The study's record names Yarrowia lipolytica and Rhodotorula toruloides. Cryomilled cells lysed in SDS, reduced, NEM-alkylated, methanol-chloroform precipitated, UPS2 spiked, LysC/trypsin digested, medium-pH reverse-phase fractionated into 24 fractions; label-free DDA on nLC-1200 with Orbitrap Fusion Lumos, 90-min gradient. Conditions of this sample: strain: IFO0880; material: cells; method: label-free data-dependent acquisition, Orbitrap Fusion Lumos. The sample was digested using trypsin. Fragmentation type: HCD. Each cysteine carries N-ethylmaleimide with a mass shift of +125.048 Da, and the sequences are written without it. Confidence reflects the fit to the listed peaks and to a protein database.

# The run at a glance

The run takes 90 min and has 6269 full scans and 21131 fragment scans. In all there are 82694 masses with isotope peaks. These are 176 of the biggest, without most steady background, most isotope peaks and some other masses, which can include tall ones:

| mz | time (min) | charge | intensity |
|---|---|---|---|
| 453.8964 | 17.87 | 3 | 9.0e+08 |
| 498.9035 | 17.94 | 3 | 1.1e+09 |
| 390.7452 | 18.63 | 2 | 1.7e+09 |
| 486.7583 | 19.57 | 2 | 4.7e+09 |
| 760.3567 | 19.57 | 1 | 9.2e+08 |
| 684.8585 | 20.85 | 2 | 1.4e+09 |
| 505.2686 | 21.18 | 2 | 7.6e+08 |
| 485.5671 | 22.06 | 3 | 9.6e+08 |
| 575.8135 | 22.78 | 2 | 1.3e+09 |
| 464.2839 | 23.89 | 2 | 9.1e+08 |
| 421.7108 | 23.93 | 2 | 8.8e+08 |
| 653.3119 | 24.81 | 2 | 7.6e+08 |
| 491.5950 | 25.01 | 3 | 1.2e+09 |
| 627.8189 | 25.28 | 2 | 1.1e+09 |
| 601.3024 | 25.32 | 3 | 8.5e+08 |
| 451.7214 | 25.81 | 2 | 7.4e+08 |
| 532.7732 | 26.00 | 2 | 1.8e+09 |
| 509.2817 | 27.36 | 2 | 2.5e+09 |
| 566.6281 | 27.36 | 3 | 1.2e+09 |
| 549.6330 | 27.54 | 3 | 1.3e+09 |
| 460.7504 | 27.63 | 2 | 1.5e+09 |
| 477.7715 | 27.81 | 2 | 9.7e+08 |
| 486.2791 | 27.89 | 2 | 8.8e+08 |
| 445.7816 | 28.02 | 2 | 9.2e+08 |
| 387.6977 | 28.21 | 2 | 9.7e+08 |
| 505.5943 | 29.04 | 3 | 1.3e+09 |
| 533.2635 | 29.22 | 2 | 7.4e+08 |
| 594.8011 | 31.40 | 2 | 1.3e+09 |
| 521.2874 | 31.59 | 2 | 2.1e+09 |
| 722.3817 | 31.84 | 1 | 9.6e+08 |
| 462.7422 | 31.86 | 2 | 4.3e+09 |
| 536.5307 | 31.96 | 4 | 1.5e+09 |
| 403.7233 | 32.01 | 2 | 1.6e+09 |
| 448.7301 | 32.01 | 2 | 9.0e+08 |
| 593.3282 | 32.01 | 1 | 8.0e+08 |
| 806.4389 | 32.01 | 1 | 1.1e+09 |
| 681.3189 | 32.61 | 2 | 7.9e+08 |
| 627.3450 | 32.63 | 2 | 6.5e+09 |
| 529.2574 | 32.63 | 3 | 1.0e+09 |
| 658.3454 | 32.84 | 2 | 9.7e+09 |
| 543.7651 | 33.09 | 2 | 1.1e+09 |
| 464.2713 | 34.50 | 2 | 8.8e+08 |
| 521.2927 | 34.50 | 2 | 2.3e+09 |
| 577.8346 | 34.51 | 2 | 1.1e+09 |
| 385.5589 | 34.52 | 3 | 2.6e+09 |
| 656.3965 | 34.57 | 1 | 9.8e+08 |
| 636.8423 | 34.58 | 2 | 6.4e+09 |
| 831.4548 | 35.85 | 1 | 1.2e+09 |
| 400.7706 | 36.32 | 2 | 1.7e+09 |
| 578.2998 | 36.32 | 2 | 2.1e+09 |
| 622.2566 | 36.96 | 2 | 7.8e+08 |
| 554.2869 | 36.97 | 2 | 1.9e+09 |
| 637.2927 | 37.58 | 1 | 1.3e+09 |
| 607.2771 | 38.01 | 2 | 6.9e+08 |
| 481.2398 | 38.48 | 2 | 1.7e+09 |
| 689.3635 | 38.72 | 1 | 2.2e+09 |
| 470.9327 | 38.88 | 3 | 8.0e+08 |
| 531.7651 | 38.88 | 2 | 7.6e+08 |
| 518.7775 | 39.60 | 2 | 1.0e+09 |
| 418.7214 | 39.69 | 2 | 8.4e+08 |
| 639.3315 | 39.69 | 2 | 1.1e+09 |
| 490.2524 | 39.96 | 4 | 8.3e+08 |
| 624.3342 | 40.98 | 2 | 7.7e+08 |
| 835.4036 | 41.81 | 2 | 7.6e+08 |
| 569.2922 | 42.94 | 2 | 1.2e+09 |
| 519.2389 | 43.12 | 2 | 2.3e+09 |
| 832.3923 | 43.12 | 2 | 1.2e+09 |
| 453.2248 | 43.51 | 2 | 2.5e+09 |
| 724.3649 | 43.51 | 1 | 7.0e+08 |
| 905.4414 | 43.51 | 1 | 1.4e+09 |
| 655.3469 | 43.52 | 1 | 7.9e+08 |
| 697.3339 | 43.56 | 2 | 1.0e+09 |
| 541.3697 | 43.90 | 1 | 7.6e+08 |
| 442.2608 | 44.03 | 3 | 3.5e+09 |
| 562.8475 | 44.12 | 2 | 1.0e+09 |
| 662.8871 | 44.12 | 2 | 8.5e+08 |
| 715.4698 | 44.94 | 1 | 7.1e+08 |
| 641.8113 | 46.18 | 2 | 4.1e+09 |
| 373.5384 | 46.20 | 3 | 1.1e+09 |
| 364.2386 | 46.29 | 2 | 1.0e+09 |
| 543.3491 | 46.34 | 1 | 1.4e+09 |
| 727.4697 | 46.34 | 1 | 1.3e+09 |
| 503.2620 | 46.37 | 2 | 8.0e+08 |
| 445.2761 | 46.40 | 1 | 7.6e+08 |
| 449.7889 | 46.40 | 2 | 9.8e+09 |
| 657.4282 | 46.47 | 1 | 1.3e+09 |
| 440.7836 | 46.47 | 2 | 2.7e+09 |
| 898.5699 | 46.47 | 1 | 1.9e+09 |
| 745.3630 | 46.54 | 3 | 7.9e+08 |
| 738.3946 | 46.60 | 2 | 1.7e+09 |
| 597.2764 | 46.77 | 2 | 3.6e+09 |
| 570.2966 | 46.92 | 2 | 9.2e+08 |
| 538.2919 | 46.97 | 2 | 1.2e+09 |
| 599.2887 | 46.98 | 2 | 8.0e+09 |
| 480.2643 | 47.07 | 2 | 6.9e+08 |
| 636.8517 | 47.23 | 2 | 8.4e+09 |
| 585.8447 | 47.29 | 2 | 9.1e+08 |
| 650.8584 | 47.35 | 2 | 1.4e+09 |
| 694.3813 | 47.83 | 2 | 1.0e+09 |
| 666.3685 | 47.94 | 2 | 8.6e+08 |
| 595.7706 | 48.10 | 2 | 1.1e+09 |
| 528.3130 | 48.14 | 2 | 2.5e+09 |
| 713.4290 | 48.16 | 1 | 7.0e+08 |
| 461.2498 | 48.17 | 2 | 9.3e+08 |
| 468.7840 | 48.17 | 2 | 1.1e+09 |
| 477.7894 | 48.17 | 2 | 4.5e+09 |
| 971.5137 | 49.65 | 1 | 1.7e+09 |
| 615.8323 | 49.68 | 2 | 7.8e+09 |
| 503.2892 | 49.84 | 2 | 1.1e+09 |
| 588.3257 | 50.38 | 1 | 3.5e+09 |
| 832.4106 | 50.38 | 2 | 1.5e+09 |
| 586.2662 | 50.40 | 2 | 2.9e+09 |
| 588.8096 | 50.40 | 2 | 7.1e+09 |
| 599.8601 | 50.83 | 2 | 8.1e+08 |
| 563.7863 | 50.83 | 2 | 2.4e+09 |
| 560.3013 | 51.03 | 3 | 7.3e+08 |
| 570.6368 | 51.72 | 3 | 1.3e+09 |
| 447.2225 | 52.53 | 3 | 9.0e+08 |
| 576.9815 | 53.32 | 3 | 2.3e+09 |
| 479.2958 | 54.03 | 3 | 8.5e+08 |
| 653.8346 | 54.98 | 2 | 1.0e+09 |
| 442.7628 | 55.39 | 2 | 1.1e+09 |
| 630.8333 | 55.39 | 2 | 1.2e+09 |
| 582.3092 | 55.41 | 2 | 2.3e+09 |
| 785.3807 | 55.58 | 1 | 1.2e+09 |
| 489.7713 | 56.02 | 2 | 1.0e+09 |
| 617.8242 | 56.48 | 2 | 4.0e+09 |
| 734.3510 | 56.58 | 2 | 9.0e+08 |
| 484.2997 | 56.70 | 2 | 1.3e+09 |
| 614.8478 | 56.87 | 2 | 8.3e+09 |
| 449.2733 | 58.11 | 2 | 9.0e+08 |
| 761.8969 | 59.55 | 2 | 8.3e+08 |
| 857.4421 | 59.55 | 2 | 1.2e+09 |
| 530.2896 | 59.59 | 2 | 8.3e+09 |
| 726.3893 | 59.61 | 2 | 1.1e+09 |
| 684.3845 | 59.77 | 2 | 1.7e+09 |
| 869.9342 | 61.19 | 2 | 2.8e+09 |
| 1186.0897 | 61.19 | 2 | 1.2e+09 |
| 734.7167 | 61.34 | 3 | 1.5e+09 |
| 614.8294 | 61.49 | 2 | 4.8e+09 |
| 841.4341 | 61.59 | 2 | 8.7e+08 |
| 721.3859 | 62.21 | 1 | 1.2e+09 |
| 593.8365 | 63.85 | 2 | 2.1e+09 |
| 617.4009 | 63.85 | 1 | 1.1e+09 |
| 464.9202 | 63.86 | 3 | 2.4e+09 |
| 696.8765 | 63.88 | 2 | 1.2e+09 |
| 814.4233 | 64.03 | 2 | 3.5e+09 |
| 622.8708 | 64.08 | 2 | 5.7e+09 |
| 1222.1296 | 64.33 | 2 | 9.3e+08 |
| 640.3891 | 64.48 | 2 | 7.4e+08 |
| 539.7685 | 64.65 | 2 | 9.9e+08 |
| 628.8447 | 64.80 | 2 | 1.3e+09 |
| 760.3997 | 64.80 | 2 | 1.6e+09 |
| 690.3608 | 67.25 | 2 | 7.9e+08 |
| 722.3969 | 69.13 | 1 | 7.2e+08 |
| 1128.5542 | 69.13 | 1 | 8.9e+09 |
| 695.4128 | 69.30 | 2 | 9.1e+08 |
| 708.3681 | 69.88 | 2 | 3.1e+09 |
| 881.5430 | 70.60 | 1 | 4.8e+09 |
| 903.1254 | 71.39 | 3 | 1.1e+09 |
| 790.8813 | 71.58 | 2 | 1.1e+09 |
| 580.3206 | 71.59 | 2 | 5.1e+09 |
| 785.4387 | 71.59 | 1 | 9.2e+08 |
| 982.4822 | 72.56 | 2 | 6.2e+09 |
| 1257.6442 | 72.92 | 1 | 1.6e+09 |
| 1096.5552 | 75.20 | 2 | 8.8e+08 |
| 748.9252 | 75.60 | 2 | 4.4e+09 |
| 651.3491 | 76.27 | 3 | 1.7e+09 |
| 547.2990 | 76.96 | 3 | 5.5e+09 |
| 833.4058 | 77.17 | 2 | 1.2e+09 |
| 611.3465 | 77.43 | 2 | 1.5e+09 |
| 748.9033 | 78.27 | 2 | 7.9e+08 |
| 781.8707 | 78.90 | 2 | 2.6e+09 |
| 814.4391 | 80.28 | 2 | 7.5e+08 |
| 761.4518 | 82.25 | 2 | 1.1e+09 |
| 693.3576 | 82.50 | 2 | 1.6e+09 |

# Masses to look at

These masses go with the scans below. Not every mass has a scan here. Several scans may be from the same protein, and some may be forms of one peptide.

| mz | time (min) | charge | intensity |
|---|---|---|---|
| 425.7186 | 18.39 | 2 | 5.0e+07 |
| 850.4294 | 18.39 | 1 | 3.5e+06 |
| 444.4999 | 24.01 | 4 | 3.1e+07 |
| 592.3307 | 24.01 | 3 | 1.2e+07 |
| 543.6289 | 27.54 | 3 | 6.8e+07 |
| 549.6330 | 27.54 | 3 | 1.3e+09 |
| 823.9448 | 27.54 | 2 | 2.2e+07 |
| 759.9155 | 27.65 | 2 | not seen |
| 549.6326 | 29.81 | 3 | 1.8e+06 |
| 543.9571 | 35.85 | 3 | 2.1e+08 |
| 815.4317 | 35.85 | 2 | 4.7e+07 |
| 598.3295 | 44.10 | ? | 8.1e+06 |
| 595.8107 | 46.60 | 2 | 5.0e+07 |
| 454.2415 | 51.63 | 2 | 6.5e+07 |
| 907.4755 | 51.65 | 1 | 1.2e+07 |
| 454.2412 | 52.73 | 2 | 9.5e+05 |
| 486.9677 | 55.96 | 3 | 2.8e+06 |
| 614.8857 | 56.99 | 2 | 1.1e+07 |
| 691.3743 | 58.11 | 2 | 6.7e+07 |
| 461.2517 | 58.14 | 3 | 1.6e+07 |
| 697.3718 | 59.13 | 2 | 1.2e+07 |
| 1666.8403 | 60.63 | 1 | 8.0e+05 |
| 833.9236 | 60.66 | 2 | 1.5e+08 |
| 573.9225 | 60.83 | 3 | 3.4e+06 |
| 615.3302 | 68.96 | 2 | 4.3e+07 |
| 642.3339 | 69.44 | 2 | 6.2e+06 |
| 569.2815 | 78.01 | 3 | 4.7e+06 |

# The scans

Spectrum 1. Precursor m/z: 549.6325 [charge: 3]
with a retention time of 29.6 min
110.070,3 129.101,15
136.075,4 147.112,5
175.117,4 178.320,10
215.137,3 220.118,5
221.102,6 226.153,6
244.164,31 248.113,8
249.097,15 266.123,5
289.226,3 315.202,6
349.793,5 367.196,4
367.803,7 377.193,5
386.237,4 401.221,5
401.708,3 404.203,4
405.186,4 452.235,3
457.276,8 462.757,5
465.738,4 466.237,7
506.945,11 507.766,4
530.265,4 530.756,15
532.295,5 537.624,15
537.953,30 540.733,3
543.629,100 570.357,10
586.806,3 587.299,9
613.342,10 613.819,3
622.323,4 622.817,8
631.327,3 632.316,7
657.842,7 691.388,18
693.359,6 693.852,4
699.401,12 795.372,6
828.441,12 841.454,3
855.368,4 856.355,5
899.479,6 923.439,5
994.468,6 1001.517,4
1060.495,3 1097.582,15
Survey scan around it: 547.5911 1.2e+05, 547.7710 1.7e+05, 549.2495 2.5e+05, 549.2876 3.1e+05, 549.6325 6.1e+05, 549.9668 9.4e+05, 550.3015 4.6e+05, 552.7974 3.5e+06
Marked peaks:
147.112 y1 +K
244.164 y2 +P
315.202 y3 +A
386.237 y4 +A
457.276 y5 +A
570.357 y6 +L
699.401 y7 +E
828.441 y8 +E
899.479 y9 +A
1097.582 y11 +PT
613.342 y12++ +K
691.388 y14++ +GV
506.945 y15+++ +H
266.123 b2 +QH
631.327 b12++
129.101 y1-H2O
226.153 y2-H2O
248.113 b2-H2O
249.097 b2-NH3
404.203 b4-H2O
405.186 b4-NH3
532.295 b5-H2O
401.221 b8-H2O++
401.708 b8-NH3++
465.738 b9-H2O++
466.237 b9-NH3++
1060.495 b10-NH3
530.265 b10-H2O++
530.756 b10-NH3++
586.806 b11-H2O++
587.299 b11-NH3++
622.323 b12-H2O++
622.817 b12-NH3++
657.842 b13-H2O++
693.359 b14-H2O++
693.852 b14-NH3++
543.629 p-H2O+++
110.070 imm(H)
Possible peptides:
1) QHGVKPTAEELAAAPK, probability 0.99
Source protein: BY PROTMAP: gi|472580335|gb|EMS18145.1| nucleosome assembly protein 1-like 1 [Rhodosporidium toruloides NP11] gi|647398398|emb|CDR42257.1| RHTO0S06e11760g2_1 [Rhodosporidium toruloides] (FGENESH: predicted gene_3.653, A0A0K3CGQ9)

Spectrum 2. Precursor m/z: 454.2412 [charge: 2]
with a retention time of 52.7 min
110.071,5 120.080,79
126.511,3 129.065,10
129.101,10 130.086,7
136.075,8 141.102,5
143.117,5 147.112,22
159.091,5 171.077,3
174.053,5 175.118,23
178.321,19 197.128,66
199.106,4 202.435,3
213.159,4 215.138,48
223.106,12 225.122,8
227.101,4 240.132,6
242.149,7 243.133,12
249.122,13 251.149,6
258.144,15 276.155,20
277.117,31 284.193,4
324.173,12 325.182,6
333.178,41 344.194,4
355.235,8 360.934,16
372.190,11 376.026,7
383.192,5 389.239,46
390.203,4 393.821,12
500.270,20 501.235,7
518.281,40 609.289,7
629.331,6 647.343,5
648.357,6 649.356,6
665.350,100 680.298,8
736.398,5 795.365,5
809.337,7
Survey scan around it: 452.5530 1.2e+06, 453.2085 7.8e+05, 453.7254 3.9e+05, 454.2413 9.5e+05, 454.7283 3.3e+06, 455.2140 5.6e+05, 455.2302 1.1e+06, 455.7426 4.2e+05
Marked peaks:
147.112 y1 +K
276.155 y2 +E
389.239 y3 +L
518.281 y4 +E
665.350 y5 +F
333.178 y5++
243.133 b2 +EI
390.203 b3 +F
129.101 y1-H2O
130.086 y1-NH3
258.144 y2-H2O
500.270 y4-H2O
647.343 y5-H2O
324.173 y5-H2O++
225.122 b2-H2O
372.190 b3-H2O
501.235 b4-H2O
215.138 a2
249.122 internal-FE-CO
277.117 internal-FE
120.080 imm(F)
Possible peptides:
1) EIFELEK, probability 0.95
Source protein: BY PROTMAP: gi|472580335|gb|EMS18145.1| nucleosome assembly protein 1-like 1 [Rhodosporidium toruloides NP11] gi|647398398|emb|CDR42257.1| RHTO0S06e11760g2_1 [Rhodosporidium toruloides] (FGENESH: predicted gene_3.653, A0A0K3CGQ9)

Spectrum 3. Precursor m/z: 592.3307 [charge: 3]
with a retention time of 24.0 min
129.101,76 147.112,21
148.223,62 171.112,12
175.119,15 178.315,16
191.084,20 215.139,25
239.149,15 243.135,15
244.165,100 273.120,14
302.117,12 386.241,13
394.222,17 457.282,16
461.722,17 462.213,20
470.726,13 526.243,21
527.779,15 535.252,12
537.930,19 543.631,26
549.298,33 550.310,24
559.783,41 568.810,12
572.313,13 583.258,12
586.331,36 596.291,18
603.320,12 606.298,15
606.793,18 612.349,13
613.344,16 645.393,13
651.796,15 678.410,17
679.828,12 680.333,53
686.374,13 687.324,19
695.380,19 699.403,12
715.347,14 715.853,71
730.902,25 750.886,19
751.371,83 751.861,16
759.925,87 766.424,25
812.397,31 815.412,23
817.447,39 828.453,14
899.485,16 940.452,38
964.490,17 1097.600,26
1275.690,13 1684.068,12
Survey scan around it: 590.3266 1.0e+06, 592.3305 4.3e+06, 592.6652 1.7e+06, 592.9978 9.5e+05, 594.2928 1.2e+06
Against scan 1, this peptide measures about 128.09 Da heavier. Recurring here: scan 1's y2, y4, y5, y7, y8, y9, y11 and y12++. Shifted by that mass, divided by the ion's charge: that scan's b2 to 394.222 (b3 here), b12++ to 695.380 (b13++ here).
Marked peaks:
147.112 y1 +K
244.165 y2 +P
386.241 y4 +AA
457.282 y5 +A
699.403 y7 +EL
828.453 y8 +E
899.485 y9 +A
1097.600 y11 +PT
549.298 y11++
613.344 y12++ +K
759.925 y15++ +HGV
394.222 b3 +KQH
550.310 b5 +GV
678.410 b6 +K
603.320 b11++
695.380 b13++ +LA
730.902 b14++ +A
766.424 b15++ +A
129.101 y1-H2O
239.149 b2-H2O
686.374 b13-H2O++
586.331 p-H2O+++
Possible peptides:
1) KQHGVKPTAEELAAAPK, probability 0.99
Source protein: BY PROTMAP: gi|472580335|gb|EMS18145.1| nucleosome assembly protein 1-like 1 [Rhodosporidium toruloides NP11] gi|647398398|emb|CDR42257.1| RHTO0S06e11760g2_1 [Rhodosporidium toruloides] (FGENESH: predicted gene_3.653, A0A0K3CGQ9)

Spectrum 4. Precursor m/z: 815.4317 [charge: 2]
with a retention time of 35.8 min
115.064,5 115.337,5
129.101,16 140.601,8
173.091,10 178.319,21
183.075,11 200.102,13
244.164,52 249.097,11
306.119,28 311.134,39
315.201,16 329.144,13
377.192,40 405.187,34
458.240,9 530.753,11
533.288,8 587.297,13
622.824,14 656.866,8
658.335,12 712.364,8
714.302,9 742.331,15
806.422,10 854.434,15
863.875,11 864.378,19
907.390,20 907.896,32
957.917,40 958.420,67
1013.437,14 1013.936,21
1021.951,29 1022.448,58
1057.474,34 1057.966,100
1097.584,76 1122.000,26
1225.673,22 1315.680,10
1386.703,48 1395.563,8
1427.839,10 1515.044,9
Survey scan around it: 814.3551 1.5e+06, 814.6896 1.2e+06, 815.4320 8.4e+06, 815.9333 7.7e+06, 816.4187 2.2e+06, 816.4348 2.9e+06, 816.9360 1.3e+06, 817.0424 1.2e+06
Against scan 1, the neutral mass is about 17.03 Da lighter. The peaks in common include scan 1's y2, y3 and y11. Shifted by that mass, divided by the ion's charge: that scan's b2 to 249.097, b12++ to 622.824.
Marked peaks:
244.164 y2 +PK
315.201 y3 +A
1097.584 y11
1225.673 y12 +K
249.097 b2 +[-17.0265]-QH
306.119 b3 +G
405.187 b4 +V
533.288 b5 +K
530.753 b10++
587.297 b11++ +L
622.824 b12++ +A
1315.680 b13 +A
658.335 b13++
1386.703 b14 +A
129.101 y1-H2O
377.192 a4
806.422 p-H2O++
Possible peptides:
1) [-17.0265]-QHGVKPTAEELAAAPK, probability 0.99
Source protein: BY PROTMAP: gi|472580335|gb|EMS18145.1| nucleosome assembly protein 1-like 1 [Rhodosporidium toruloides NP11] gi|647398398|emb|CDR42257.1| RHTO0S06e11760g2_1 [Rhodosporidium toruloides] (FGENESH: predicted gene_3.653, A0A0K3CGQ9)

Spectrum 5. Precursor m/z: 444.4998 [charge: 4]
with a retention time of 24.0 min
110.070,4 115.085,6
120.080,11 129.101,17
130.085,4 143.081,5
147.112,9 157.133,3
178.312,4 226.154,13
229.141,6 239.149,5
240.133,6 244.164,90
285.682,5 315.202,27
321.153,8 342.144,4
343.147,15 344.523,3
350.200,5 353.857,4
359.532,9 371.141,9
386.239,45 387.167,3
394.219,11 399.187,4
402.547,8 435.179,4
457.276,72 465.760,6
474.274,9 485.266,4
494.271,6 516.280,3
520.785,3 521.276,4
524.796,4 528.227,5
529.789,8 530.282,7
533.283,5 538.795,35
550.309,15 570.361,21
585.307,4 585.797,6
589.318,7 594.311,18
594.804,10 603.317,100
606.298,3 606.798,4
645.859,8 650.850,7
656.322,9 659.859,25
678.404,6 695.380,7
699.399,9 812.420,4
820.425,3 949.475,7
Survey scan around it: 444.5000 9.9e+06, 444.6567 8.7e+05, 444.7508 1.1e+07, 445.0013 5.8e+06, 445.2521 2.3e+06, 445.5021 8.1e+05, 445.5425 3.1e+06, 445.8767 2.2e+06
The same neutral mass as scan 3, at another charge and at about the same time. Recurring here: that scan's b6, b11++, b13++, y1, y2, y4, y5 and y7.
Marked peaks:
147.112 y1 +K
244.164 y2 +P
315.202 y3 +A
386.239 y4 +A
457.276 y5 +A
229.141 y5++
570.361 y6 +L
285.682 y6++
699.399 y7 +E
394.219 b3 +KQH
550.309 b5 +GV
678.404 b6 +K
474.274 b9++ +PTA
538.795 b10++ +E
359.532 b10+++
603.317 b11++ +E
402.547 b11+++
659.859 b12++ +L
695.380 b13++ +A
129.101 y1-H2O
130.085 y1-NH3
226.154 y2-H2O
239.149 b2-H2O
240.133 b2-NH3
120.080 b2-H2O++
533.283 b5-NH3
465.760 b9-NH3++
529.789 b10-H2O++
530.282 b10-NH3++
594.311 b11-H2O++
594.804 b11-NH3++
650.850 b12-H2O++
115.085 internal-AA-CO
143.081 internal-AA
399.187 internal-PTAE
528.227 internal-PTAEE
110.070 imm(H)
Possible peptides:
1) KQHGVKPTAEELAAAPK, probability 0.99
Source protein: BY PROTMAP: gi|472580335|gb|EMS18145.1| nucleosome assembly protein 1-like 1 [Rhodosporidium toruloides NP11] gi|647398398|emb|CDR42257.1| RHTO0S06e11760g2_1 [Rhodosporidium toruloides] (FGENESH: predicted gene_3.653, A0A0K3CGQ9)

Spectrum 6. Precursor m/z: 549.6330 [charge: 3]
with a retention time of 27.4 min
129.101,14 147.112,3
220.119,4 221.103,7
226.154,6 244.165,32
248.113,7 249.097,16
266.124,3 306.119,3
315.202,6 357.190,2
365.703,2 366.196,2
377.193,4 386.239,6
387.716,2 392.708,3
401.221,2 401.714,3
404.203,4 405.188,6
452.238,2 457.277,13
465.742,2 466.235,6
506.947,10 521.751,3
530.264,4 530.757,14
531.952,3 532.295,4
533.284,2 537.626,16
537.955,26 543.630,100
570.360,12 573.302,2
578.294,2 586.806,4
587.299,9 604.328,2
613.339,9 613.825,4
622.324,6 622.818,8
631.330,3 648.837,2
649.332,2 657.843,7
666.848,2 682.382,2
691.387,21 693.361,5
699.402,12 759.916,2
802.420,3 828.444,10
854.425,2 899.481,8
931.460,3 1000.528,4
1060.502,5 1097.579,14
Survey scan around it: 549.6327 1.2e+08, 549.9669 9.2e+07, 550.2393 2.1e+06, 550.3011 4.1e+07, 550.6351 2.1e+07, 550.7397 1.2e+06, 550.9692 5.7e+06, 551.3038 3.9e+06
The same precursor as scan 1, but 2 min earlier. Shared peaks include that scan's y6, y7, y8, y9, y11, y12++, y14++ and y15+++.
Marked peaks:
147.112 y1 +K
244.165 y2 +P
315.202 y3 +A
386.239 y4 +A
457.277 y5 +A
570.360 y6 +L
699.402 y7 +E
828.444 y8 +E
899.481 y9 +A
1000.528 y10 +T
1097.579 y11 +P
613.339 y12++ +K
691.387 y14++ +GV
759.916 y15++ +H
506.947 y15+++
266.124 b2 +QH
631.330 b12++
666.848 b13++ +A
129.101 y1-H2O
226.154 y2-H2O
248.113 b2-H2O
249.097 b2-NH3
306.119 b3-NH3
404.203 b4-H2O
405.188 b4-NH3
532.295 b5-H2O
533.284 b5-NH3
365.703 b7-H2O++
366.196 b7-NH3++
802.420 b8-NH3
401.221 b8-H2O++
401.714 b8-NH3++
931.460 b9-NH3
465.742 b9-H2O++
466.235 b9-NH3++
1060.502 b10-NH3
530.264 b10-H2O++
530.757 b10-NH3++
586.806 b11-H2O++
587.299 b11-NH3++
622.324 b12-H2O++
622.818 b12-NH3++
657.843 b13-H2O++
693.361 b14-H2O++
543.630 p-H2O+++
Possible peptides:
1) QHGVKPTAEELAAAPK, probability 0.99
Source protein: BY PROTMAP: gi|472580335|gb|EMS18145.1| nucleosome assembly protein 1-like 1 [Rhodosporidium toruloides NP11] gi|647398398|emb|CDR42257.1| RHTO0S06e11760g2_1 [Rhodosporidium toruloides] (FGENESH: predicted gene_3.653, A0A0K3CGQ9)

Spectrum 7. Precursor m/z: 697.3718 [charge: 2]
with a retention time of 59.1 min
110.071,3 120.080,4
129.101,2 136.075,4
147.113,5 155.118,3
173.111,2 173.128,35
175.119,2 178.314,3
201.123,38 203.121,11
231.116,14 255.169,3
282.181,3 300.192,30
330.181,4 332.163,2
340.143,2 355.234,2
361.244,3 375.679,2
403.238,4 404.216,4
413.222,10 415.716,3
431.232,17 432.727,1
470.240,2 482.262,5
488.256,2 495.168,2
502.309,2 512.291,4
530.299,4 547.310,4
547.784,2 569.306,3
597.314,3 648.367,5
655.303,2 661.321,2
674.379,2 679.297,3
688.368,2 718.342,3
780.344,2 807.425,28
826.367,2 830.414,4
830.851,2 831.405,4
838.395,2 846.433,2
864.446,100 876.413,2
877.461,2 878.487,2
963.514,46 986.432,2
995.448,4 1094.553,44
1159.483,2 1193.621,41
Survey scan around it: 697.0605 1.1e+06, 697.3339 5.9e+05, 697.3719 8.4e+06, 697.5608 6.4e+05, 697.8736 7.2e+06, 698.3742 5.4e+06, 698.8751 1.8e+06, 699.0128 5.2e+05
Marked peaks:
147.113 y1 +K
361.244 y3 +TL
547.310 y5 +GE
807.425 y7 +PY
404.216 y7++
864.446 y8 +G
432.727 y8++
963.514 y9 +V
482.262 y9++
1094.553 y10 +M
547.784 y10++
1193.621 y11 +V
597.314 y11++
201.123 b2 +TV
300.192 b3 +V
431.232 b4 +M
530.299 b5 +V
129.101 y1-H2O
846.433 y8-H2O
282.181 b3-H2O
413.222 b4-H2O
512.291 b5-H2O
569.306 b6-H2O
173.128 a2
403.238 a4
502.309 a5
688.368 p-H2O++
203.121 internal-VM-CO
231.116 internal-VM
661.321 internal-PYGETL
136.075 imm(Y)
Possible peptides:
1) TVVMVGPYGETLK, probability 0.99
Source protein: Vacuolar assembling/sorting protein VPS16 (FGENESH: predicted gene_3.246, A0A0K3C891)

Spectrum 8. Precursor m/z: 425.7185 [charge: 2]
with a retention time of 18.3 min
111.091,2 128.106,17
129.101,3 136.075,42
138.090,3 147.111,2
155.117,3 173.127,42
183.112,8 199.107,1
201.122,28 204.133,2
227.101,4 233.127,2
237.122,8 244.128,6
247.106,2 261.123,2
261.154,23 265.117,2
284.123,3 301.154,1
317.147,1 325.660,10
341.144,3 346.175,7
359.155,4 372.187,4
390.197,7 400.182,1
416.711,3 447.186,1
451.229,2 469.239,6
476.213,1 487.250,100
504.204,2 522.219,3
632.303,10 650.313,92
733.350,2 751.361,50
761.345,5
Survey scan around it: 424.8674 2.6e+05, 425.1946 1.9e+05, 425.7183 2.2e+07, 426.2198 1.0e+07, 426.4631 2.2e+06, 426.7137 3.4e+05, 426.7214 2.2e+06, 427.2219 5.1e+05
Marked peaks:
147.111 y1 +K
204.133 y2 +G
261.154 y3 +G
390.197 y4 +E
487.250 y5 +P
244.128 y5++
650.313 y6 +Y
325.660 y6++
751.361 y7 +T
201.122 b2 +VT
129.101 y1-H2O
372.187 y4-H2O
469.239 y5-H2O
632.303 y6-H2O
317.147 y6-NH3++
733.350 y7-H2O
183.112 b2-H2O
346.175 b3-H2O
173.127 a2
416.711 p-H2O++
199.107 internal-PE-CO
227.101 internal-PE
233.127 internal-YP-CO
237.122 internal-TY-CO
247.106 internal-TY-H2O
261.123 internal-YP
265.117 internal-TY
284.123 internal-PEG
341.144 internal-PEGG
447.186 internal-YPEG
136.075 imm(Y)
Possible peptides:
1) VTYPEGGK, probability 0.99
Source protein: BY PROTMAP: gi|472580335|gb|EMS18145.1| nucleosome assembly protein 1-like 1 [Rhodosporidium toruloides NP11] gi|647398398|emb|CDR42257.1| RHTO0S06e11760g2_1 [Rhodosporidium toruloides] (FGENESH: predicted gene_3.653, A0A0K3CGQ9)

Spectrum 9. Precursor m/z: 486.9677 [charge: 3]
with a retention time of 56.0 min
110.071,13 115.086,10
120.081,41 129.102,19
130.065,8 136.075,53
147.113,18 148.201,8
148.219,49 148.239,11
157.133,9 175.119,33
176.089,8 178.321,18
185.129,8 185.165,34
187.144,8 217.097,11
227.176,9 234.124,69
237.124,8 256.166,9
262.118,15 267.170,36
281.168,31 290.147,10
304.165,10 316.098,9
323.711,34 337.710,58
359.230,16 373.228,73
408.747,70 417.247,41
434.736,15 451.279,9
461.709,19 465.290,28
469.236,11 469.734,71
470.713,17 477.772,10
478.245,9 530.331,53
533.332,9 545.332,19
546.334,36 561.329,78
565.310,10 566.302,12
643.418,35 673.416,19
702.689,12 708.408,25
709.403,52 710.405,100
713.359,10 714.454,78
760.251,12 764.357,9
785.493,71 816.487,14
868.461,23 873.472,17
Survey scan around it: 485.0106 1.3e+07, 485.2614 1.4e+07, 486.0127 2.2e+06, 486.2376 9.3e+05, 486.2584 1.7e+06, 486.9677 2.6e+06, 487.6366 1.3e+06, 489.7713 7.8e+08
Marked peaks:
175.119 y1 +R
304.165 y2 +E
417.247 y3 +I
530.331 y4 +L
643.418 y5 +L
714.454 y6 +A
785.493 y7 +A
673.416 y12++
561.329 b5
281.168 b5++
337.710 b6++ +L
373.228 b7++ +A
816.487 b8 +A
408.747 b8++
465.290 b9++ +L
533.332 a5
157.133 internal-LA-CO
185.129 internal-LA
227.176 internal-LL
256.166 internal-LAA
110.071 imm(H)
Possible peptides:
1) LGRPHLAALLIER, probability 0.99
Source protein: Vacuolar assembling/sorting protein VPS16 (FGENESH: predicted gene_3.246, A0A0K3C891)

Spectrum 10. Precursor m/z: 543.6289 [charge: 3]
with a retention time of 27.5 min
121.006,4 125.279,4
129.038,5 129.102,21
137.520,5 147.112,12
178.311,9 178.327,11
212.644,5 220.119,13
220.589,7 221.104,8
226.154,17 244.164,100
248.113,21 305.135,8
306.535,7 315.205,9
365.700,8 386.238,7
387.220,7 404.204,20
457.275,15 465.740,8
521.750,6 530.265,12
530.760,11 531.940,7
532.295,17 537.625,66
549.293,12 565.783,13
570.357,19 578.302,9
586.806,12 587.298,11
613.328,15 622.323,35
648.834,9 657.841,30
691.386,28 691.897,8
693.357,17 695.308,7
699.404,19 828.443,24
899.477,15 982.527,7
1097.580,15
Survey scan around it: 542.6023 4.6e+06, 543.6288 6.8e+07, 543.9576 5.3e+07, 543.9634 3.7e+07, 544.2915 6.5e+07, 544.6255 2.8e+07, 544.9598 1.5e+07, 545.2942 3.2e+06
Marked peaks: none made
Possible peptides: no confident match

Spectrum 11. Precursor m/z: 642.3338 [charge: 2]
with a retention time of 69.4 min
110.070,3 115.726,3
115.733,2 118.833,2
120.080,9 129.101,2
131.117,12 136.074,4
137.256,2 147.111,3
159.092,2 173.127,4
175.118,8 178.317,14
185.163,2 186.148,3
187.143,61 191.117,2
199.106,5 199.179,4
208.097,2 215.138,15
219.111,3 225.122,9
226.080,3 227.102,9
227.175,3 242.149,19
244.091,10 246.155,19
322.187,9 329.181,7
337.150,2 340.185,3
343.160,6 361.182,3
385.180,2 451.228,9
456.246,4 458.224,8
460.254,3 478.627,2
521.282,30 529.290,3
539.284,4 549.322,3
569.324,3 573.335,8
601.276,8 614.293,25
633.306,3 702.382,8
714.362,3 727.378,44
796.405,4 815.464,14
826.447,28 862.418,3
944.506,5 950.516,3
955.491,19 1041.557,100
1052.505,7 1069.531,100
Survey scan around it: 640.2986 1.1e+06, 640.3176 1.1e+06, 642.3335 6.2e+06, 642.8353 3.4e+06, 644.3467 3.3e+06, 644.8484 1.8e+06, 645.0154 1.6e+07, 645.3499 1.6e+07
Marked peaks:
175.118 y1 +R
322.187 y2 +F
451.228 y3 +E
614.293 y4 +Y
727.378 y5 +L
826.447 y6 +V
955.491 y7 +E
1069.531 y8 +N
215.138 b2 +TI
329.181 b3 +N
458.224 b4 +E
1052.505 y8-NH3
539.284 b5-H2O
187.143 a2
226.080 internal-NE-H2O
244.091 internal-NE
343.160 internal-NEV
456.246 internal-INEV
120.080 imm(F)
136.074 imm(Y)
Possible peptides:
1) TINEVLYEFR, probability 0.99
Source protein: FGENESH: predicted gene_13.232 protein (FGENESH: predicted gene_13.232, A0A0K3CTJ5)

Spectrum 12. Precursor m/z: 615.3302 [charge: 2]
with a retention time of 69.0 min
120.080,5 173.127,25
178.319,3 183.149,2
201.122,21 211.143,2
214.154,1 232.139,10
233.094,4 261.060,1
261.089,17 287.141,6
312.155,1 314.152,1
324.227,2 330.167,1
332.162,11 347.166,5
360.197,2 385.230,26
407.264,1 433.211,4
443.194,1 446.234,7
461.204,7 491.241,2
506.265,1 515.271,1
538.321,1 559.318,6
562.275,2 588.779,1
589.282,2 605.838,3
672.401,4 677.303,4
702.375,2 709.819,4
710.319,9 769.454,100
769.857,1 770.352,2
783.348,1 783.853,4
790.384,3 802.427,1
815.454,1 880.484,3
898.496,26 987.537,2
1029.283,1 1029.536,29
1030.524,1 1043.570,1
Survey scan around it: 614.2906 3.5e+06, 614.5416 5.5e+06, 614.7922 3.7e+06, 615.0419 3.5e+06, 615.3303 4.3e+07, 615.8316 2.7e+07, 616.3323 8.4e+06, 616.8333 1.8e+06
Marked peaks: none made
Possible peptides: unidentified

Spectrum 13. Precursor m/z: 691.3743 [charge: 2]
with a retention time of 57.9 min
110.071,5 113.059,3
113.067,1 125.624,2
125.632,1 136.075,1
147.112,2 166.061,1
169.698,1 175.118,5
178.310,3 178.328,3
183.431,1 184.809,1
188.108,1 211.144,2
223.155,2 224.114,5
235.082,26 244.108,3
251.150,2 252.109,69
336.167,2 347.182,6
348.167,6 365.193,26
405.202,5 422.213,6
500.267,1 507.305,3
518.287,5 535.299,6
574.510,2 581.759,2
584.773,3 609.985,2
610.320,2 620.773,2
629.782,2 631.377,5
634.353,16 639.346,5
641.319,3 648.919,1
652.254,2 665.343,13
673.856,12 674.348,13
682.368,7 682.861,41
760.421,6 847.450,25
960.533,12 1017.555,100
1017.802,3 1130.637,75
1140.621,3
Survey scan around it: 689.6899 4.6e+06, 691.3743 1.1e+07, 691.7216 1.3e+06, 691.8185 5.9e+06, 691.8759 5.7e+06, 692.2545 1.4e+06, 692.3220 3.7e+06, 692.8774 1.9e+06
Marked peaks:
175.118 y1 +R
518.287 y4 +ITE
631.377 y5 +L
760.421 y6 +E
847.450 y7 +S
960.533 y8 +L
1017.555 y9 +G
1130.637 y10 +L
634.353 y11++ +H
252.109 b2 +NH
365.193 b3 +L
422.213 b4 +G
535.299 b5 +L
235.082 b2-NH3
347.182 b3-H2O
348.167 b3-NH3
224.114 a2
507.305 a5
682.368 p-H2O++
682.861 p-NH3++
223.155 internal-HL-CO
251.150 internal-HL
110.071 imm(H)
Possible peptides:
1) NHLGLSELITER, probability 0.99
Source protein: BY PROTMAP: gi|472580335|gb|EMS18145.1| nucleosome assembly protein 1-like 1 [Rhodosporidium toruloides NP11] gi|647398398|emb|CDR42257.1| RHTO0S06e11760g2_1 [Rhodosporidium toruloides] (FGENESH: predicted gene_3.653, A0A0K3CGQ9)

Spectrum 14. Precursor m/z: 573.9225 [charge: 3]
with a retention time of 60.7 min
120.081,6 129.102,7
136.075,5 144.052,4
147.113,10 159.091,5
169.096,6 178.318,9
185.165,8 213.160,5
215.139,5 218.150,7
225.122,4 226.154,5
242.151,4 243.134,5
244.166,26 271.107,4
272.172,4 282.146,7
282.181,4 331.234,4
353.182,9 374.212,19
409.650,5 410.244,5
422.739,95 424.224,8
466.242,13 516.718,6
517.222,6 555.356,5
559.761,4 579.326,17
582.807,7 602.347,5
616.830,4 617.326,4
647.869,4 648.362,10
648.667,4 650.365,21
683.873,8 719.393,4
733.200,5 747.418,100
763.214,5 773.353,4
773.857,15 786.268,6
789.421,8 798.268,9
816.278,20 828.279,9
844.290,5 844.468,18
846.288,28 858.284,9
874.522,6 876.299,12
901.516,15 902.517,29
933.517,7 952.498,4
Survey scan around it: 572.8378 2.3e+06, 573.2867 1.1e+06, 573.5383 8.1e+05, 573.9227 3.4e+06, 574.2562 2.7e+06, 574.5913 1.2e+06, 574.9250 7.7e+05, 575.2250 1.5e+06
Marked peaks:
466.242 y3 +QYR
579.326 y4 +I
650.365 y5 +A
747.418 y6 +P
374.212 y6++
844.468 y7 +P
422.739 y7++
773.353 y13++
763.214 b7
876.299 b8 +L
858.284 b8-H2O
169.096 internal-PA
242.151 internal-IQ
282.181 internal-PAI
410.244 internal-PAIQ
136.075 imm(Y)
Possible peptides:
1) SSGYVESLPPAIQYR plus an iron(III) ion in place of three protons (+52.911 Da), site not determined, probability 0.90
Source protein: BY PROTMAP: gi|472580335|gb|EMS18145.1| nucleosome assembly protein 1-like 1 [Rhodosporidium toruloides NP11] gi|647398398|emb|CDR42257.1| RHTO0S06e11760g2_1 [Rhodosporidium toruloides] (FGENESH: predicted gene_3.653, A0A0K3CGQ9)

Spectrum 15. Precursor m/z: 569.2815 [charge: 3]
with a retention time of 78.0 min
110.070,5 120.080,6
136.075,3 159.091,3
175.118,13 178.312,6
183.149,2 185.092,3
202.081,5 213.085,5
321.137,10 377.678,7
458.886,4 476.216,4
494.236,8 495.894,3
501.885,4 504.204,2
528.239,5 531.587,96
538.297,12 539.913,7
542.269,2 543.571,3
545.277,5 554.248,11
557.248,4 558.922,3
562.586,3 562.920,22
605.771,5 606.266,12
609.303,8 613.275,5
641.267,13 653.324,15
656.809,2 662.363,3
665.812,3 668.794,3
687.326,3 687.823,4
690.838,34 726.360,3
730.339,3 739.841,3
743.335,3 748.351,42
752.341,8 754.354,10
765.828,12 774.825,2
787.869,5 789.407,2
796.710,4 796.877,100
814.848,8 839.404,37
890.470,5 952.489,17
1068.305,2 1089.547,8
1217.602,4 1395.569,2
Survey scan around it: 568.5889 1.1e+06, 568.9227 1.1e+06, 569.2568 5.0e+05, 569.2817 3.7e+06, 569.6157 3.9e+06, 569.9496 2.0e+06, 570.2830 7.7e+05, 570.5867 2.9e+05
Marked peaks:
175.118 y1 +R
538.297 y4 +YLS
653.324 y5 +D
839.404 y6 +W
952.489 y7 +I
1089.547 y8 +H
545.277 y8++
1217.602 y10 +GA
609.303 y10++
690.838 y11++ +Y
748.351 y12++ +D
796.877 y13++ +P
531.587 y13+++
754.354 b7
377.678 b7++
739.841 y12-NH3++
787.869 y13-H2O++
183.149 a2
726.360 a7
185.092 internal-PD-CO
213.085 internal-PD
504.204 internal-PDYGA
641.267 internal-PDYGAH
110.070 imm(H)
136.075 imm(Y)
159.091 imm(W)
Possible peptides:
1) IPDYGAHIWDYLSR, probability 0.99
Source protein: FGENESH: predicted gene_13.232 protein (FGENESH: predicted gene_13.232, A0A0K3CTJ5)

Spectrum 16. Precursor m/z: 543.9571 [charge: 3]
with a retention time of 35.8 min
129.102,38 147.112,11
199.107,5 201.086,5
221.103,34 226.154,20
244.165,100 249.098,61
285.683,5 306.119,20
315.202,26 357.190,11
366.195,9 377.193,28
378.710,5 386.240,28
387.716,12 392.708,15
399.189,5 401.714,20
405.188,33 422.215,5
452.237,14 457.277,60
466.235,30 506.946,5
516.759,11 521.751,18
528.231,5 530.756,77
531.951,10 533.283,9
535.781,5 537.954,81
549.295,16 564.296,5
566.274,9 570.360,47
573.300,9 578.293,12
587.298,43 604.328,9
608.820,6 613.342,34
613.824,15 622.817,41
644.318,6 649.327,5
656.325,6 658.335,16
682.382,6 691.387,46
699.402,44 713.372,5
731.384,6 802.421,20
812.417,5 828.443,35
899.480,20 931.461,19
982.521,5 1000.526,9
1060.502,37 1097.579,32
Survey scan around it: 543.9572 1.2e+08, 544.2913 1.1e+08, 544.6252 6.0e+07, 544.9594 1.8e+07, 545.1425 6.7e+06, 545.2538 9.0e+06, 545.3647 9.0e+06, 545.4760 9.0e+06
Same neutral mass as scan 4, in a different charge state and at about the same time. Recurring here: scan 4's b5, b10++, b11++, b12++, b13++, y2, y3 and y11.
Marked peaks:
147.112 y1 +K
244.165 y2 +P
315.202 y3 +A
386.240 y4 +A
457.277 y5 +A
570.360 y6 +L
285.683 y6++
699.402 y7 +E
828.443 y8 +E
899.480 y9 +A
1000.526 y10 +T
1097.579 y11 +P
549.295 y11++
613.342 y12++ +K
691.387 y14++ +GV
506.946 y15+++ +H
249.098 b2 +[-17.0265]-QH
306.119 b3 +G
405.188 b4 +V
533.283 b5 +K
731.384 b7 +PT
366.195 b7++
802.421 b8 +A
401.714 b8++
931.461 b9 +E
466.235 b9++
1060.502 b10 +E
530.756 b10++
587.298 b11++ +L
622.817 b12++ +A
658.335 b13++ +A
129.102 y1-H2O
226.154 y2-H2O
682.382 y7-NH3
982.521 y10-H2O
713.372 b7-H2O
357.190 b7-H2O++
392.708 b8-H2O++
521.751 b10-H2O++
578.293 b11-H2O++
649.327 b13-H2O++
221.103 a2
377.193 a4
537.954 p-H2O+++
199.107 internal-PT
201.086 internal-AE
399.189 internal-PTAE
528.231 internal-PTAEE
Possible peptides:
1) [-17.0265]-QHGVKPTAEELAAAPK, probability 0.99
Source protein: BY PROTMAP: gi|472580335|gb|EMS18145.1| nucleosome assembly protein 1-like 1 [Rhodosporidium toruloides NP11] gi|647398398|emb|CDR42257.1| RHTO0S06e11760g2_1 [Rhodosporidium toruloides] (FGENESH: predicted gene_3.653, A0A0K3CGQ9)

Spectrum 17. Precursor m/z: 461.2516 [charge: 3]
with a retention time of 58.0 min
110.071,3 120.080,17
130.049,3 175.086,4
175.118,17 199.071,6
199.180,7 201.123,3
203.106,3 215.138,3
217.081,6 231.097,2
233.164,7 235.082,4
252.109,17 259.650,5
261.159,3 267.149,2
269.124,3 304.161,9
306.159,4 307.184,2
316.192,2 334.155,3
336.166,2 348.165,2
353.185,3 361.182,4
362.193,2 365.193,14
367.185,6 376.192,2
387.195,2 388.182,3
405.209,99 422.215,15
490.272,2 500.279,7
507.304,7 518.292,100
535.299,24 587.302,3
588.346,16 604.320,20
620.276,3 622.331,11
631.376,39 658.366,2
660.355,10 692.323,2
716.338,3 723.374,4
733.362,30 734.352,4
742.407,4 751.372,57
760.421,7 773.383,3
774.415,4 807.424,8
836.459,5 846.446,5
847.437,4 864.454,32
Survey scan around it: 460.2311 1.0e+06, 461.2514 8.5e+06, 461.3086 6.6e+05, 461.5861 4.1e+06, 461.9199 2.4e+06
The same neutral mass as scan 13, in a different charge state and at about the same time. Recurring here: that scan's b2, b3, b4, b5, y1, y4, y5 and y6.
Marked peaks:
175.118 y1 +R
304.161 y2 +E
405.209 y3 +T
203.106 y3++
518.292 y4 +I
259.650 y4++
631.376 y5 +L
316.192 y5++
760.421 y6 +E
252.109 b2 +NH
365.193 b3 +L
422.215 b4 +G
535.299 b5 +L
622.331 b6 +S
751.372 b7 +E
376.192 b7++
864.454 b8 +L
604.320 b11++ +ITE
387.195 y3-H2O
388.182 y3-NH3
500.279 y4-H2O
307.184 y5-H2O++
742.407 y6-H2O
235.082 b2-NH3
348.165 b3-NH3
733.362 b7-H2O
734.352 b7-NH3
367.185 b7-H2O++
846.446 b8-H2O
507.304 a5
723.374 a7
836.459 a8
199.071 internal-SE-H2O
201.123 internal-LS
215.138 internal-IT
217.081 internal-SE
231.097 internal-TE
110.071 imm(H)
Possible peptides:
1) NHLGLSELITER, probability 0.99
Source protein: BY PROTMAP: gi|472580335|gb|EMS18145.1| nucleosome assembly protein 1-like 1 [Rhodosporidium toruloides NP11] gi|647398398|emb|CDR42257.1| RHTO0S06e11760g2_1 [Rhodosporidium toruloides] (FGENESH: predicted gene_3.653, A0A0K3CGQ9)

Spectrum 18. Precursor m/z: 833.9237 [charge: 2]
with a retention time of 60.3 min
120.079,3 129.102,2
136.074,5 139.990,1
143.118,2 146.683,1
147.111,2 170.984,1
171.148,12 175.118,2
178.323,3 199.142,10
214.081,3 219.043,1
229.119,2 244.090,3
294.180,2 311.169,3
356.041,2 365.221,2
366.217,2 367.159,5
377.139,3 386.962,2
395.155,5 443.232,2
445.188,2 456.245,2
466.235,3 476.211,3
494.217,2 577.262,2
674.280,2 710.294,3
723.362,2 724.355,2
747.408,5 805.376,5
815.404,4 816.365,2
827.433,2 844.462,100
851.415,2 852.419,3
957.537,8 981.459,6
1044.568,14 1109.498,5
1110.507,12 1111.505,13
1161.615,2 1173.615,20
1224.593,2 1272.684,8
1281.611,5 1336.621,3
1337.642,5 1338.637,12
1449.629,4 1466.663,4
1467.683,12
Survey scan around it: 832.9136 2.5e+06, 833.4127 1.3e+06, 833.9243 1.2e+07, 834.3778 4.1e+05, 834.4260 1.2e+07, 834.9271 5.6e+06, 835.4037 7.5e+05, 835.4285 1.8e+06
Relative to scan 14, the neutral mass is about 52.91 Da lighter. Shared peaks include scan 14's y3, y6 and y7. Moved by the same mass: that scan's b7 to 710.294.
Marked peaks:
175.118 y1 +R
466.235 y3 +QY
747.408 y6 +PAI
844.462 y7 +P
957.537 y8 +L
1044.568 y9 +S
1173.615 y10 +E
1272.684 y11 +V
395.155 b4
494.217 b5 +V
710.294 b7 +ES
827.433 y7-NH3
214.081 b3-H2O
377.139 b4-H2O
476.211 b5-H2O
805.376 b8-H2O
367.159 a4
229.119 internal-VE
136.074 imm(Y)
Possible peptides:
1) SSGYVESLPPAIQYR, probability 0.99
Source protein: BY PROTMAP: gi|472580335|gb|EMS18145.1| nucleosome assembly protein 1-like 1 [Rhodosporidium toruloides NP11] gi|647398398|emb|CDR42257.1| RHTO0S06e11760g2_1 [Rhodosporidium toruloides] (FGENESH: predicted gene_3.653, A0A0K3CGQ9)

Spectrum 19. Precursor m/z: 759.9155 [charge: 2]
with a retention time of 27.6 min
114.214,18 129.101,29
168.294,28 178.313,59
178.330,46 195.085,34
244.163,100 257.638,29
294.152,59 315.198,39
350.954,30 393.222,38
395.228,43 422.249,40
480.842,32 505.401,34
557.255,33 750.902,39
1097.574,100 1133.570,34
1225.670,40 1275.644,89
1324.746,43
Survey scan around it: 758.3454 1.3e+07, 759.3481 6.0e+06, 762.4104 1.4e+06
Compared with scan 1, the neutral mass is about 128.06 Da lighter. The peaks in common include that scan's y2, y3 and y11.
Marked peaks:
244.163 y2 +PK
315.198 y3 +A
1097.574 y11
1225.670 y12 +K
1324.746 y13 +V
195.085 b2 +HG
294.152 b3 +V
422.249 b4 +K
1133.570 b11
1275.644 b13 +AA
129.101 y1-H2O
750.902 p-H2O++
Possible peptides:
1) HGVKPTAEELAAAPK, probability 0.90
Source protein: BY PROTMAP: gi|472580335|gb|EMS18145.1| nucleosome assembly protein 1-like 1 [Rhodosporidium toruloides NP11] gi|647398398|emb|CDR42257.1| RHTO0S06e11760g2_1 [Rhodosporidium toruloides] (FGENESH: predicted gene_3.653, A0A0K3CGQ9)

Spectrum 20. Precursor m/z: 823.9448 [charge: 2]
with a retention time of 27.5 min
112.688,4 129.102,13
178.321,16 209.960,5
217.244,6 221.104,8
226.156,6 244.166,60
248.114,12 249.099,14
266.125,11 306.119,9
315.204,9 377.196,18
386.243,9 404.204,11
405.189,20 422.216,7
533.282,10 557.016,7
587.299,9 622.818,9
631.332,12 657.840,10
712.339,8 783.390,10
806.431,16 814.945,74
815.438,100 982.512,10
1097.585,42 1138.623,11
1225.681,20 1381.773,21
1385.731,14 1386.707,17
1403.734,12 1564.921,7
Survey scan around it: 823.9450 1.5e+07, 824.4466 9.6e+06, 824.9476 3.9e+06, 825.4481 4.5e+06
The same neutral mass as scan 1, in a different charge state, but 2 min earlier. Recurring here: that scan's b2, b12++, y2, y3, y4 and y11.
Marked peaks:
244.166 y2 +PK
315.204 y3 +A
386.243 y4 +A
1097.585 y11
1225.681 y12 +K
1381.773 y14 +GV
266.125 b2 +QH
422.216 b4 +GV
631.332 b12++
1403.734 b14 +AA
129.102 y1-H2O
226.156 y2-H2O
248.114 b2-H2O
249.099 b2-NH3
306.119 b3-NH3
404.204 b4-H2O
405.189 b4-NH3
533.282 b5-NH3
587.299 b11-NH3++
622.818 b12-NH3++
657.840 b13-H2O++
1385.731 b14-H2O
1386.707 b14-NH3
814.945 p-H2O++
815.438 p-NH3++
Possible peptides:
1) QHGVKPTAEELAAAPK, probability 0.90
Source protein: BY PROTMAP: gi|472580335|gb|EMS18145.1| nucleosome assembly protein 1-like 1 [Rhodosporidium toruloides NP11] gi|647398398|emb|CDR42257.1| RHTO0S06e11760g2_1 [Rhodosporidium toruloides] (FGENESH: predicted gene_3.653, A0A0K3CGQ9)

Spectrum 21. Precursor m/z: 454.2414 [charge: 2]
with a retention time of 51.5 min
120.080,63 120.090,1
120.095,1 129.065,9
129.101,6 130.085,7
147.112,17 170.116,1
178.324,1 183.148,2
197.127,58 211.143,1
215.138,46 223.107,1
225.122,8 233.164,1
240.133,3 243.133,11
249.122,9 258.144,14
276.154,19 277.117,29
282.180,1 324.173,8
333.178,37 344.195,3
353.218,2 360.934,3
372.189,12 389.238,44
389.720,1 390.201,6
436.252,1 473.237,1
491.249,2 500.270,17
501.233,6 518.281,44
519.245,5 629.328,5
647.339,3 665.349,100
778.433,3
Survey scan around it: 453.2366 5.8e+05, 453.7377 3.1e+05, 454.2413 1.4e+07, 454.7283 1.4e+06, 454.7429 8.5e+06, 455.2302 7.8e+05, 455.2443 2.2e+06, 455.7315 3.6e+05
The same precursor as scan 2. The peaks in common include that scan's b2, b3, y1, y2, y3, y4, y5 and y5++.
Marked peaks:
147.112 y1 +K
276.154 y2 +E
389.238 y3 +L
518.281 y4 +E
665.349 y5 +F
333.178 y5++
778.433 y6 +I
389.720 y6++
243.133 b2 +EI
390.201 b3 +F
519.245 b4 +E
129.101 y1-H2O
130.085 y1-NH3
258.144 y2-H2O
500.270 y4-H2O
647.339 y5-H2O
324.173 y5-H2O++
225.122 b2-H2O
372.189 b3-H2O
501.233 b4-H2O
215.138 a2
491.249 a4
249.122 internal-FE-CO
277.117 internal-FE
120.080 imm(F)
Possible peptides:
1) EIFELEK, probability 0.99
Source protein: BY PROTMAP: gi|472580335|gb|EMS18145.1| nucleosome assembly protein 1-like 1 [Rhodosporidium toruloides NP11] gi|647398398|emb|CDR42257.1| RHTO0S06e11760g2_1 [Rhodosporidium toruloides] (FGENESH: predicted gene_3.653, A0A0K3CGQ9)

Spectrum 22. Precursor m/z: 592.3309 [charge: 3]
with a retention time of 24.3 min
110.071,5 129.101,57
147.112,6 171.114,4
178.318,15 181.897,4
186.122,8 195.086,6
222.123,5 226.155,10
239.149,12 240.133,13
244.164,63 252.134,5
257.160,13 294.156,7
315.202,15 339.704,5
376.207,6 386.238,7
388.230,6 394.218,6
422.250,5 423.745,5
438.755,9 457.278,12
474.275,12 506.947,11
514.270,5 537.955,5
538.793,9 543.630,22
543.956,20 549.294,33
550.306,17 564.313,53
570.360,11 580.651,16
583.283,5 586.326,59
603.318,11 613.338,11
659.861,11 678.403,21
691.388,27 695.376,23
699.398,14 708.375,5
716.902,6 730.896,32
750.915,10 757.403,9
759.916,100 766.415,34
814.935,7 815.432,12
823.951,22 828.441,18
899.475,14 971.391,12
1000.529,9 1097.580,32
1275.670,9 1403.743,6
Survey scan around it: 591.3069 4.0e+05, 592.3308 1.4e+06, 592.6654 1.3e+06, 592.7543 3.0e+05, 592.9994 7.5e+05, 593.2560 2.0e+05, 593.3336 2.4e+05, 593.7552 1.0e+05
The same precursor as scan 3 and at about the same time. Recurring here: scan 3's y5, y7, y8, y9, y11, y11++, y12++ and y15++.
Marked peaks:
147.112 y1 +K
244.164 y2 +P
315.202 y3 +A
386.238 y4 +A
457.278 y5 +A
570.360 y6 +L
699.398 y7 +E
828.441 y8 +E
899.475 y9 +A
1000.529 y10 +T
1097.580 y11 +P
549.294 y11++
613.338 y12++ +K
691.388 y14++ +GV
759.916 y15++ +H
506.947 y15+++
823.951 y16++ +Q
257.160 b2 +KQ
394.218 b3 +H
550.306 b5 +GV
678.403 b6 +K
339.704 b6++
388.230 b7++ +P
438.755 b8++ +T
474.275 b9++ +A
538.793 b10++ +E
603.318 b11++ +E
659.861 b12++ +L
695.376 b13++ +A
730.896 b14++ +A
766.415 b15++ +A
814.935 b16++ +P
129.101 y1-H2O
226.155 y2-H2O
750.915 y15-H2O++
815.432 y16-NH3++
239.149 b2-H2O
240.133 b2-NH3
376.207 b3-H2O
757.403 b15-H2O++
586.326 p-H2O+++
195.086 internal-HG
294.156 internal-HGV
422.250 internal-HGVK
110.071 imm(H)
Possible peptides:
1) KQHGVKPTAEELAAAPK, probability 0.99
Source protein: BY PROTMAP: gi|472580335|gb|EMS18145.1| nucleosome assembly protein 1-like 1 [Rhodosporidium toruloides NP11] gi|647398398|emb|CDR42257.1| RHTO0S06e11760g2_1 [Rhodosporidium toruloides] (FGENESH: predicted gene_3.653, A0A0K3CGQ9)

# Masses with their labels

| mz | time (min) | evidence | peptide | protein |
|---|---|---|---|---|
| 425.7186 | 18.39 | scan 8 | VTYPEGGK | BY PROTMAP: gi|472580335|gb|EMS18145.1| nucleosome assembly protein 1-like 1 [Rhodosporidium toruloides NP11] gi|647398398|emb|CDR42257.1| RHTO0S06e11760g2_1 [Rhodosporidium toruloides] (A0A0K3CGQ9) |
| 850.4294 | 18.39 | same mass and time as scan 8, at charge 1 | VTYPEGGK | BY PROTMAP: gi|472580335|gb|EMS18145.1| nucleosome assembly protein 1-like 1 [Rhodosporidium toruloides NP11] gi|647398398|emb|CDR42257.1| RHTO0S06e11760g2_1 [Rhodosporidium toruloides] (A0A0K3CGQ9) |
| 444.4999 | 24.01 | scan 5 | KQHGVKPTAEELAAAPK | BY PROTMAP: gi|472580335|gb|EMS18145.1| nucleosome assembly protein 1-like 1 [Rhodosporidium toruloides NP11] gi|647398398|emb|CDR42257.1| RHTO0S06e11760g2_1 [Rhodosporidium toruloides] (A0A0K3CGQ9) |
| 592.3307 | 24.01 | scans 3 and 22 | KQHGVKPTAEELAAAPK | BY PROTMAP: gi|472580335|gb|EMS18145.1| nucleosome assembly protein 1-like 1 [Rhodosporidium toruloides NP11] gi|647398398|emb|CDR42257.1| RHTO0S06e11760g2_1 [Rhodosporidium toruloides] (A0A0K3CGQ9) |
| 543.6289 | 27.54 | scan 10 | unknown | - |
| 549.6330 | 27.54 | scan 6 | QHGVKPTAEELAAAPK | BY PROTMAP: gi|472580335|gb|EMS18145.1| nucleosome assembly protein 1-like 1 [Rhodosporidium toruloides NP11] gi|647398398|emb|CDR42257.1| RHTO0S06e11760g2_1 [Rhodosporidium toruloides] (A0A0K3CGQ9) |
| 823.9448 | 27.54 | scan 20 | QHGVKPTAEELAAAPK | BY PROTMAP: gi|472580335|gb|EMS18145.1| nucleosome assembly protein 1-like 1 [Rhodosporidium toruloides NP11] gi|647398398|emb|CDR42257.1| RHTO0S06e11760g2_1 [Rhodosporidium toruloides] (A0A0K3CGQ9) |
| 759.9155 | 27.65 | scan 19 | HGVKPTAEELAAAPK | BY PROTMAP: gi|472580335|gb|EMS18145.1| nucleosome assembly protein 1-like 1 [Rhodosporidium toruloides NP11] gi|647398398|emb|CDR42257.1| RHTO0S06e11760g2_1 [Rhodosporidium toruloides] (A0A0K3CGQ9) |
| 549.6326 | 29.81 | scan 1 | QHGVKPTAEELAAAPK | BY PROTMAP: gi|472580335|gb|EMS18145.1| nucleosome assembly protein 1-like 1 [Rhodosporidium toruloides NP11] gi|647398398|emb|CDR42257.1| RHTO0S06e11760g2_1 [Rhodosporidium toruloides] (A0A0K3CGQ9) |
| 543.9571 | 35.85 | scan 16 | [-17.0265]-QHGVKPTAEELAAAPK | BY PROTMAP: gi|472580335|gb|EMS18145.1| nucleosome assembly protein 1-like 1 [Rhodosporidium toruloides NP11] gi|647398398|emb|CDR42257.1| RHTO0S06e11760g2_1 [Rhodosporidium toruloides] (A0A0K3CGQ9) |
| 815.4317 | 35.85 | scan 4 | [-17.0265]-QHGVKPTAEELAAAPK | BY PROTMAP: gi|472580335|gb|EMS18145.1| nucleosome assembly protein 1-like 1 [Rhodosporidium toruloides NP11] gi|647398398|emb|CDR42257.1| RHTO0S06e11760g2_1 [Rhodosporidium toruloides] (A0A0K3CGQ9) |
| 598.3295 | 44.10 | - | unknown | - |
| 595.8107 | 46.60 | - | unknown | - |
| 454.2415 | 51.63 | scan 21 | EIFELEK | BY PROTMAP: gi|472580335|gb|EMS18145.1| nucleosome assembly protein 1-like 1 [Rhodosporidium toruloides NP11] gi|647398398|emb|CDR42257.1| RHTO0S06e11760g2_1 [Rhodosporidium toruloides] (A0A0K3CGQ9) |
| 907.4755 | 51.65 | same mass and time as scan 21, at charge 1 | EIFELEK | BY PROTMAP: gi|472580335|gb|EMS18145.1| nucleosome assembly protein 1-like 1 [Rhodosporidium toruloides NP11] gi|647398398|emb|CDR42257.1| RHTO0S06e11760g2_1 [Rhodosporidium toruloides] (A0A0K3CGQ9) |
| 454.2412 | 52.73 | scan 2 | EIFELEK | BY PROTMAP: gi|472580335|gb|EMS18145.1| nucleosome assembly protein 1-like 1 [Rhodosporidium toruloides NP11] gi|647398398|emb|CDR42257.1| RHTO0S06e11760g2_1 [Rhodosporidium toruloides] (A0A0K3CGQ9) |
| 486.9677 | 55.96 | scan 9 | LGRPHLAALLIER | Vacuolar assembling/sorting protein VPS16 (A0A0K3C891) |
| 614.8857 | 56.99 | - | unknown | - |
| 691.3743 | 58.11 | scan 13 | NHLGLSELITER | BY PROTMAP: gi|472580335|gb|EMS18145.1| nucleosome assembly protein 1-like 1 [Rhodosporidium toruloides NP11] gi|647398398|emb|CDR42257.1| RHTO0S06e11760g2_1 [Rhodosporidium toruloides] (A0A0K3CGQ9) |
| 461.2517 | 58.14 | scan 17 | NHLGLSELITER | BY PROTMAP: gi|472580335|gb|EMS18145.1| nucleosome assembly protein 1-like 1 [Rhodosporidium toruloides NP11] gi|647398398|emb|CDR42257.1| RHTO0S06e11760g2_1 [Rhodosporidium toruloides] (A0A0K3CGQ9) |
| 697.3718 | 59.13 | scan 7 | TVVMVGPYGETLK | Vacuolar assembling/sorting protein VPS16 (A0A0K3C891) |
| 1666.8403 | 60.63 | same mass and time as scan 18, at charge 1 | SSGYVESLPPAIQYR | BY PROTMAP: gi|472580335|gb|EMS18145.1| nucleosome assembly protein 1-like 1 [Rhodosporidium toruloides NP11] gi|647398398|emb|CDR42257.1| RHTO0S06e11760g2_1 [Rhodosporidium toruloides] (A0A0K3CGQ9) |
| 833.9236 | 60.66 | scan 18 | SSGYVESLPPAIQYR | BY PROTMAP: gi|472580335|gb|EMS18145.1| nucleosome assembly protein 1-like 1 [Rhodosporidium toruloides NP11] gi|647398398|emb|CDR42257.1| RHTO0S06e11760g2_1 [Rhodosporidium toruloides] (A0A0K3CGQ9) |
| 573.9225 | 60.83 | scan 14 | SSGYVESLPPAIQYR + an iron(III) ion in place of three protons (+52.911 Da) (site open) | BY PROTMAP: gi|472580335|gb|EMS18145.1| nucleosome assembly protein 1-like 1 [Rhodosporidium toruloides NP11] gi|647398398|emb|CDR42257.1| RHTO0S06e11760g2_1 [Rhodosporidium toruloides] (A0A0K3CGQ9) |
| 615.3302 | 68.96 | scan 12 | unknown | - |
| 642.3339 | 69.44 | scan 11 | TINEVLYEFR | FGENESH: predicted gene_13.232 protein (A0A0K3CTJ5) |
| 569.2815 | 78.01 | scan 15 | IPDYGAHIWDYLSR | FGENESH: predicted gene_13.232 protein (A0A0K3CTJ5) |

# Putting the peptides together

- Scans 1, 2, 3, 4, 5, 6, 8, 13, 14, 16, 17, 18, 19, 20, 21 and 22: 7 peptides of BY PROTMAP: gi|472580335|gb|EMS18145.1| nucleosome assembly protein 1-like 1 [Rhodosporidium toruloides NP11] gi|647398398|emb|CDR42257.1| RHTO0S06e11760g2_1 [Rhodosporidium toruloides] (FGENESH: predicted gene_3.653, A0A0K3CGQ9). These scans cover residues 87-101, 122-128, 186-202, 214-225 and 238-245 of its 436 residues.
- Scans 7 and 9: 2 peptides of Vacuolar assembling/sorting protein VPS16 (FGENESH: predicted gene_3.246, A0A0K3C891). These scans cover residues 337-349 and 621-633 of its 956 residues.
- Scans 11 and 15: 2 peptides of FGENESH: predicted gene_13.232 protein (FGENESH: predicted gene_13.232, A0A0K3CTJ5). These scans cover residues 390-399 and 561-574 of its 630 residues.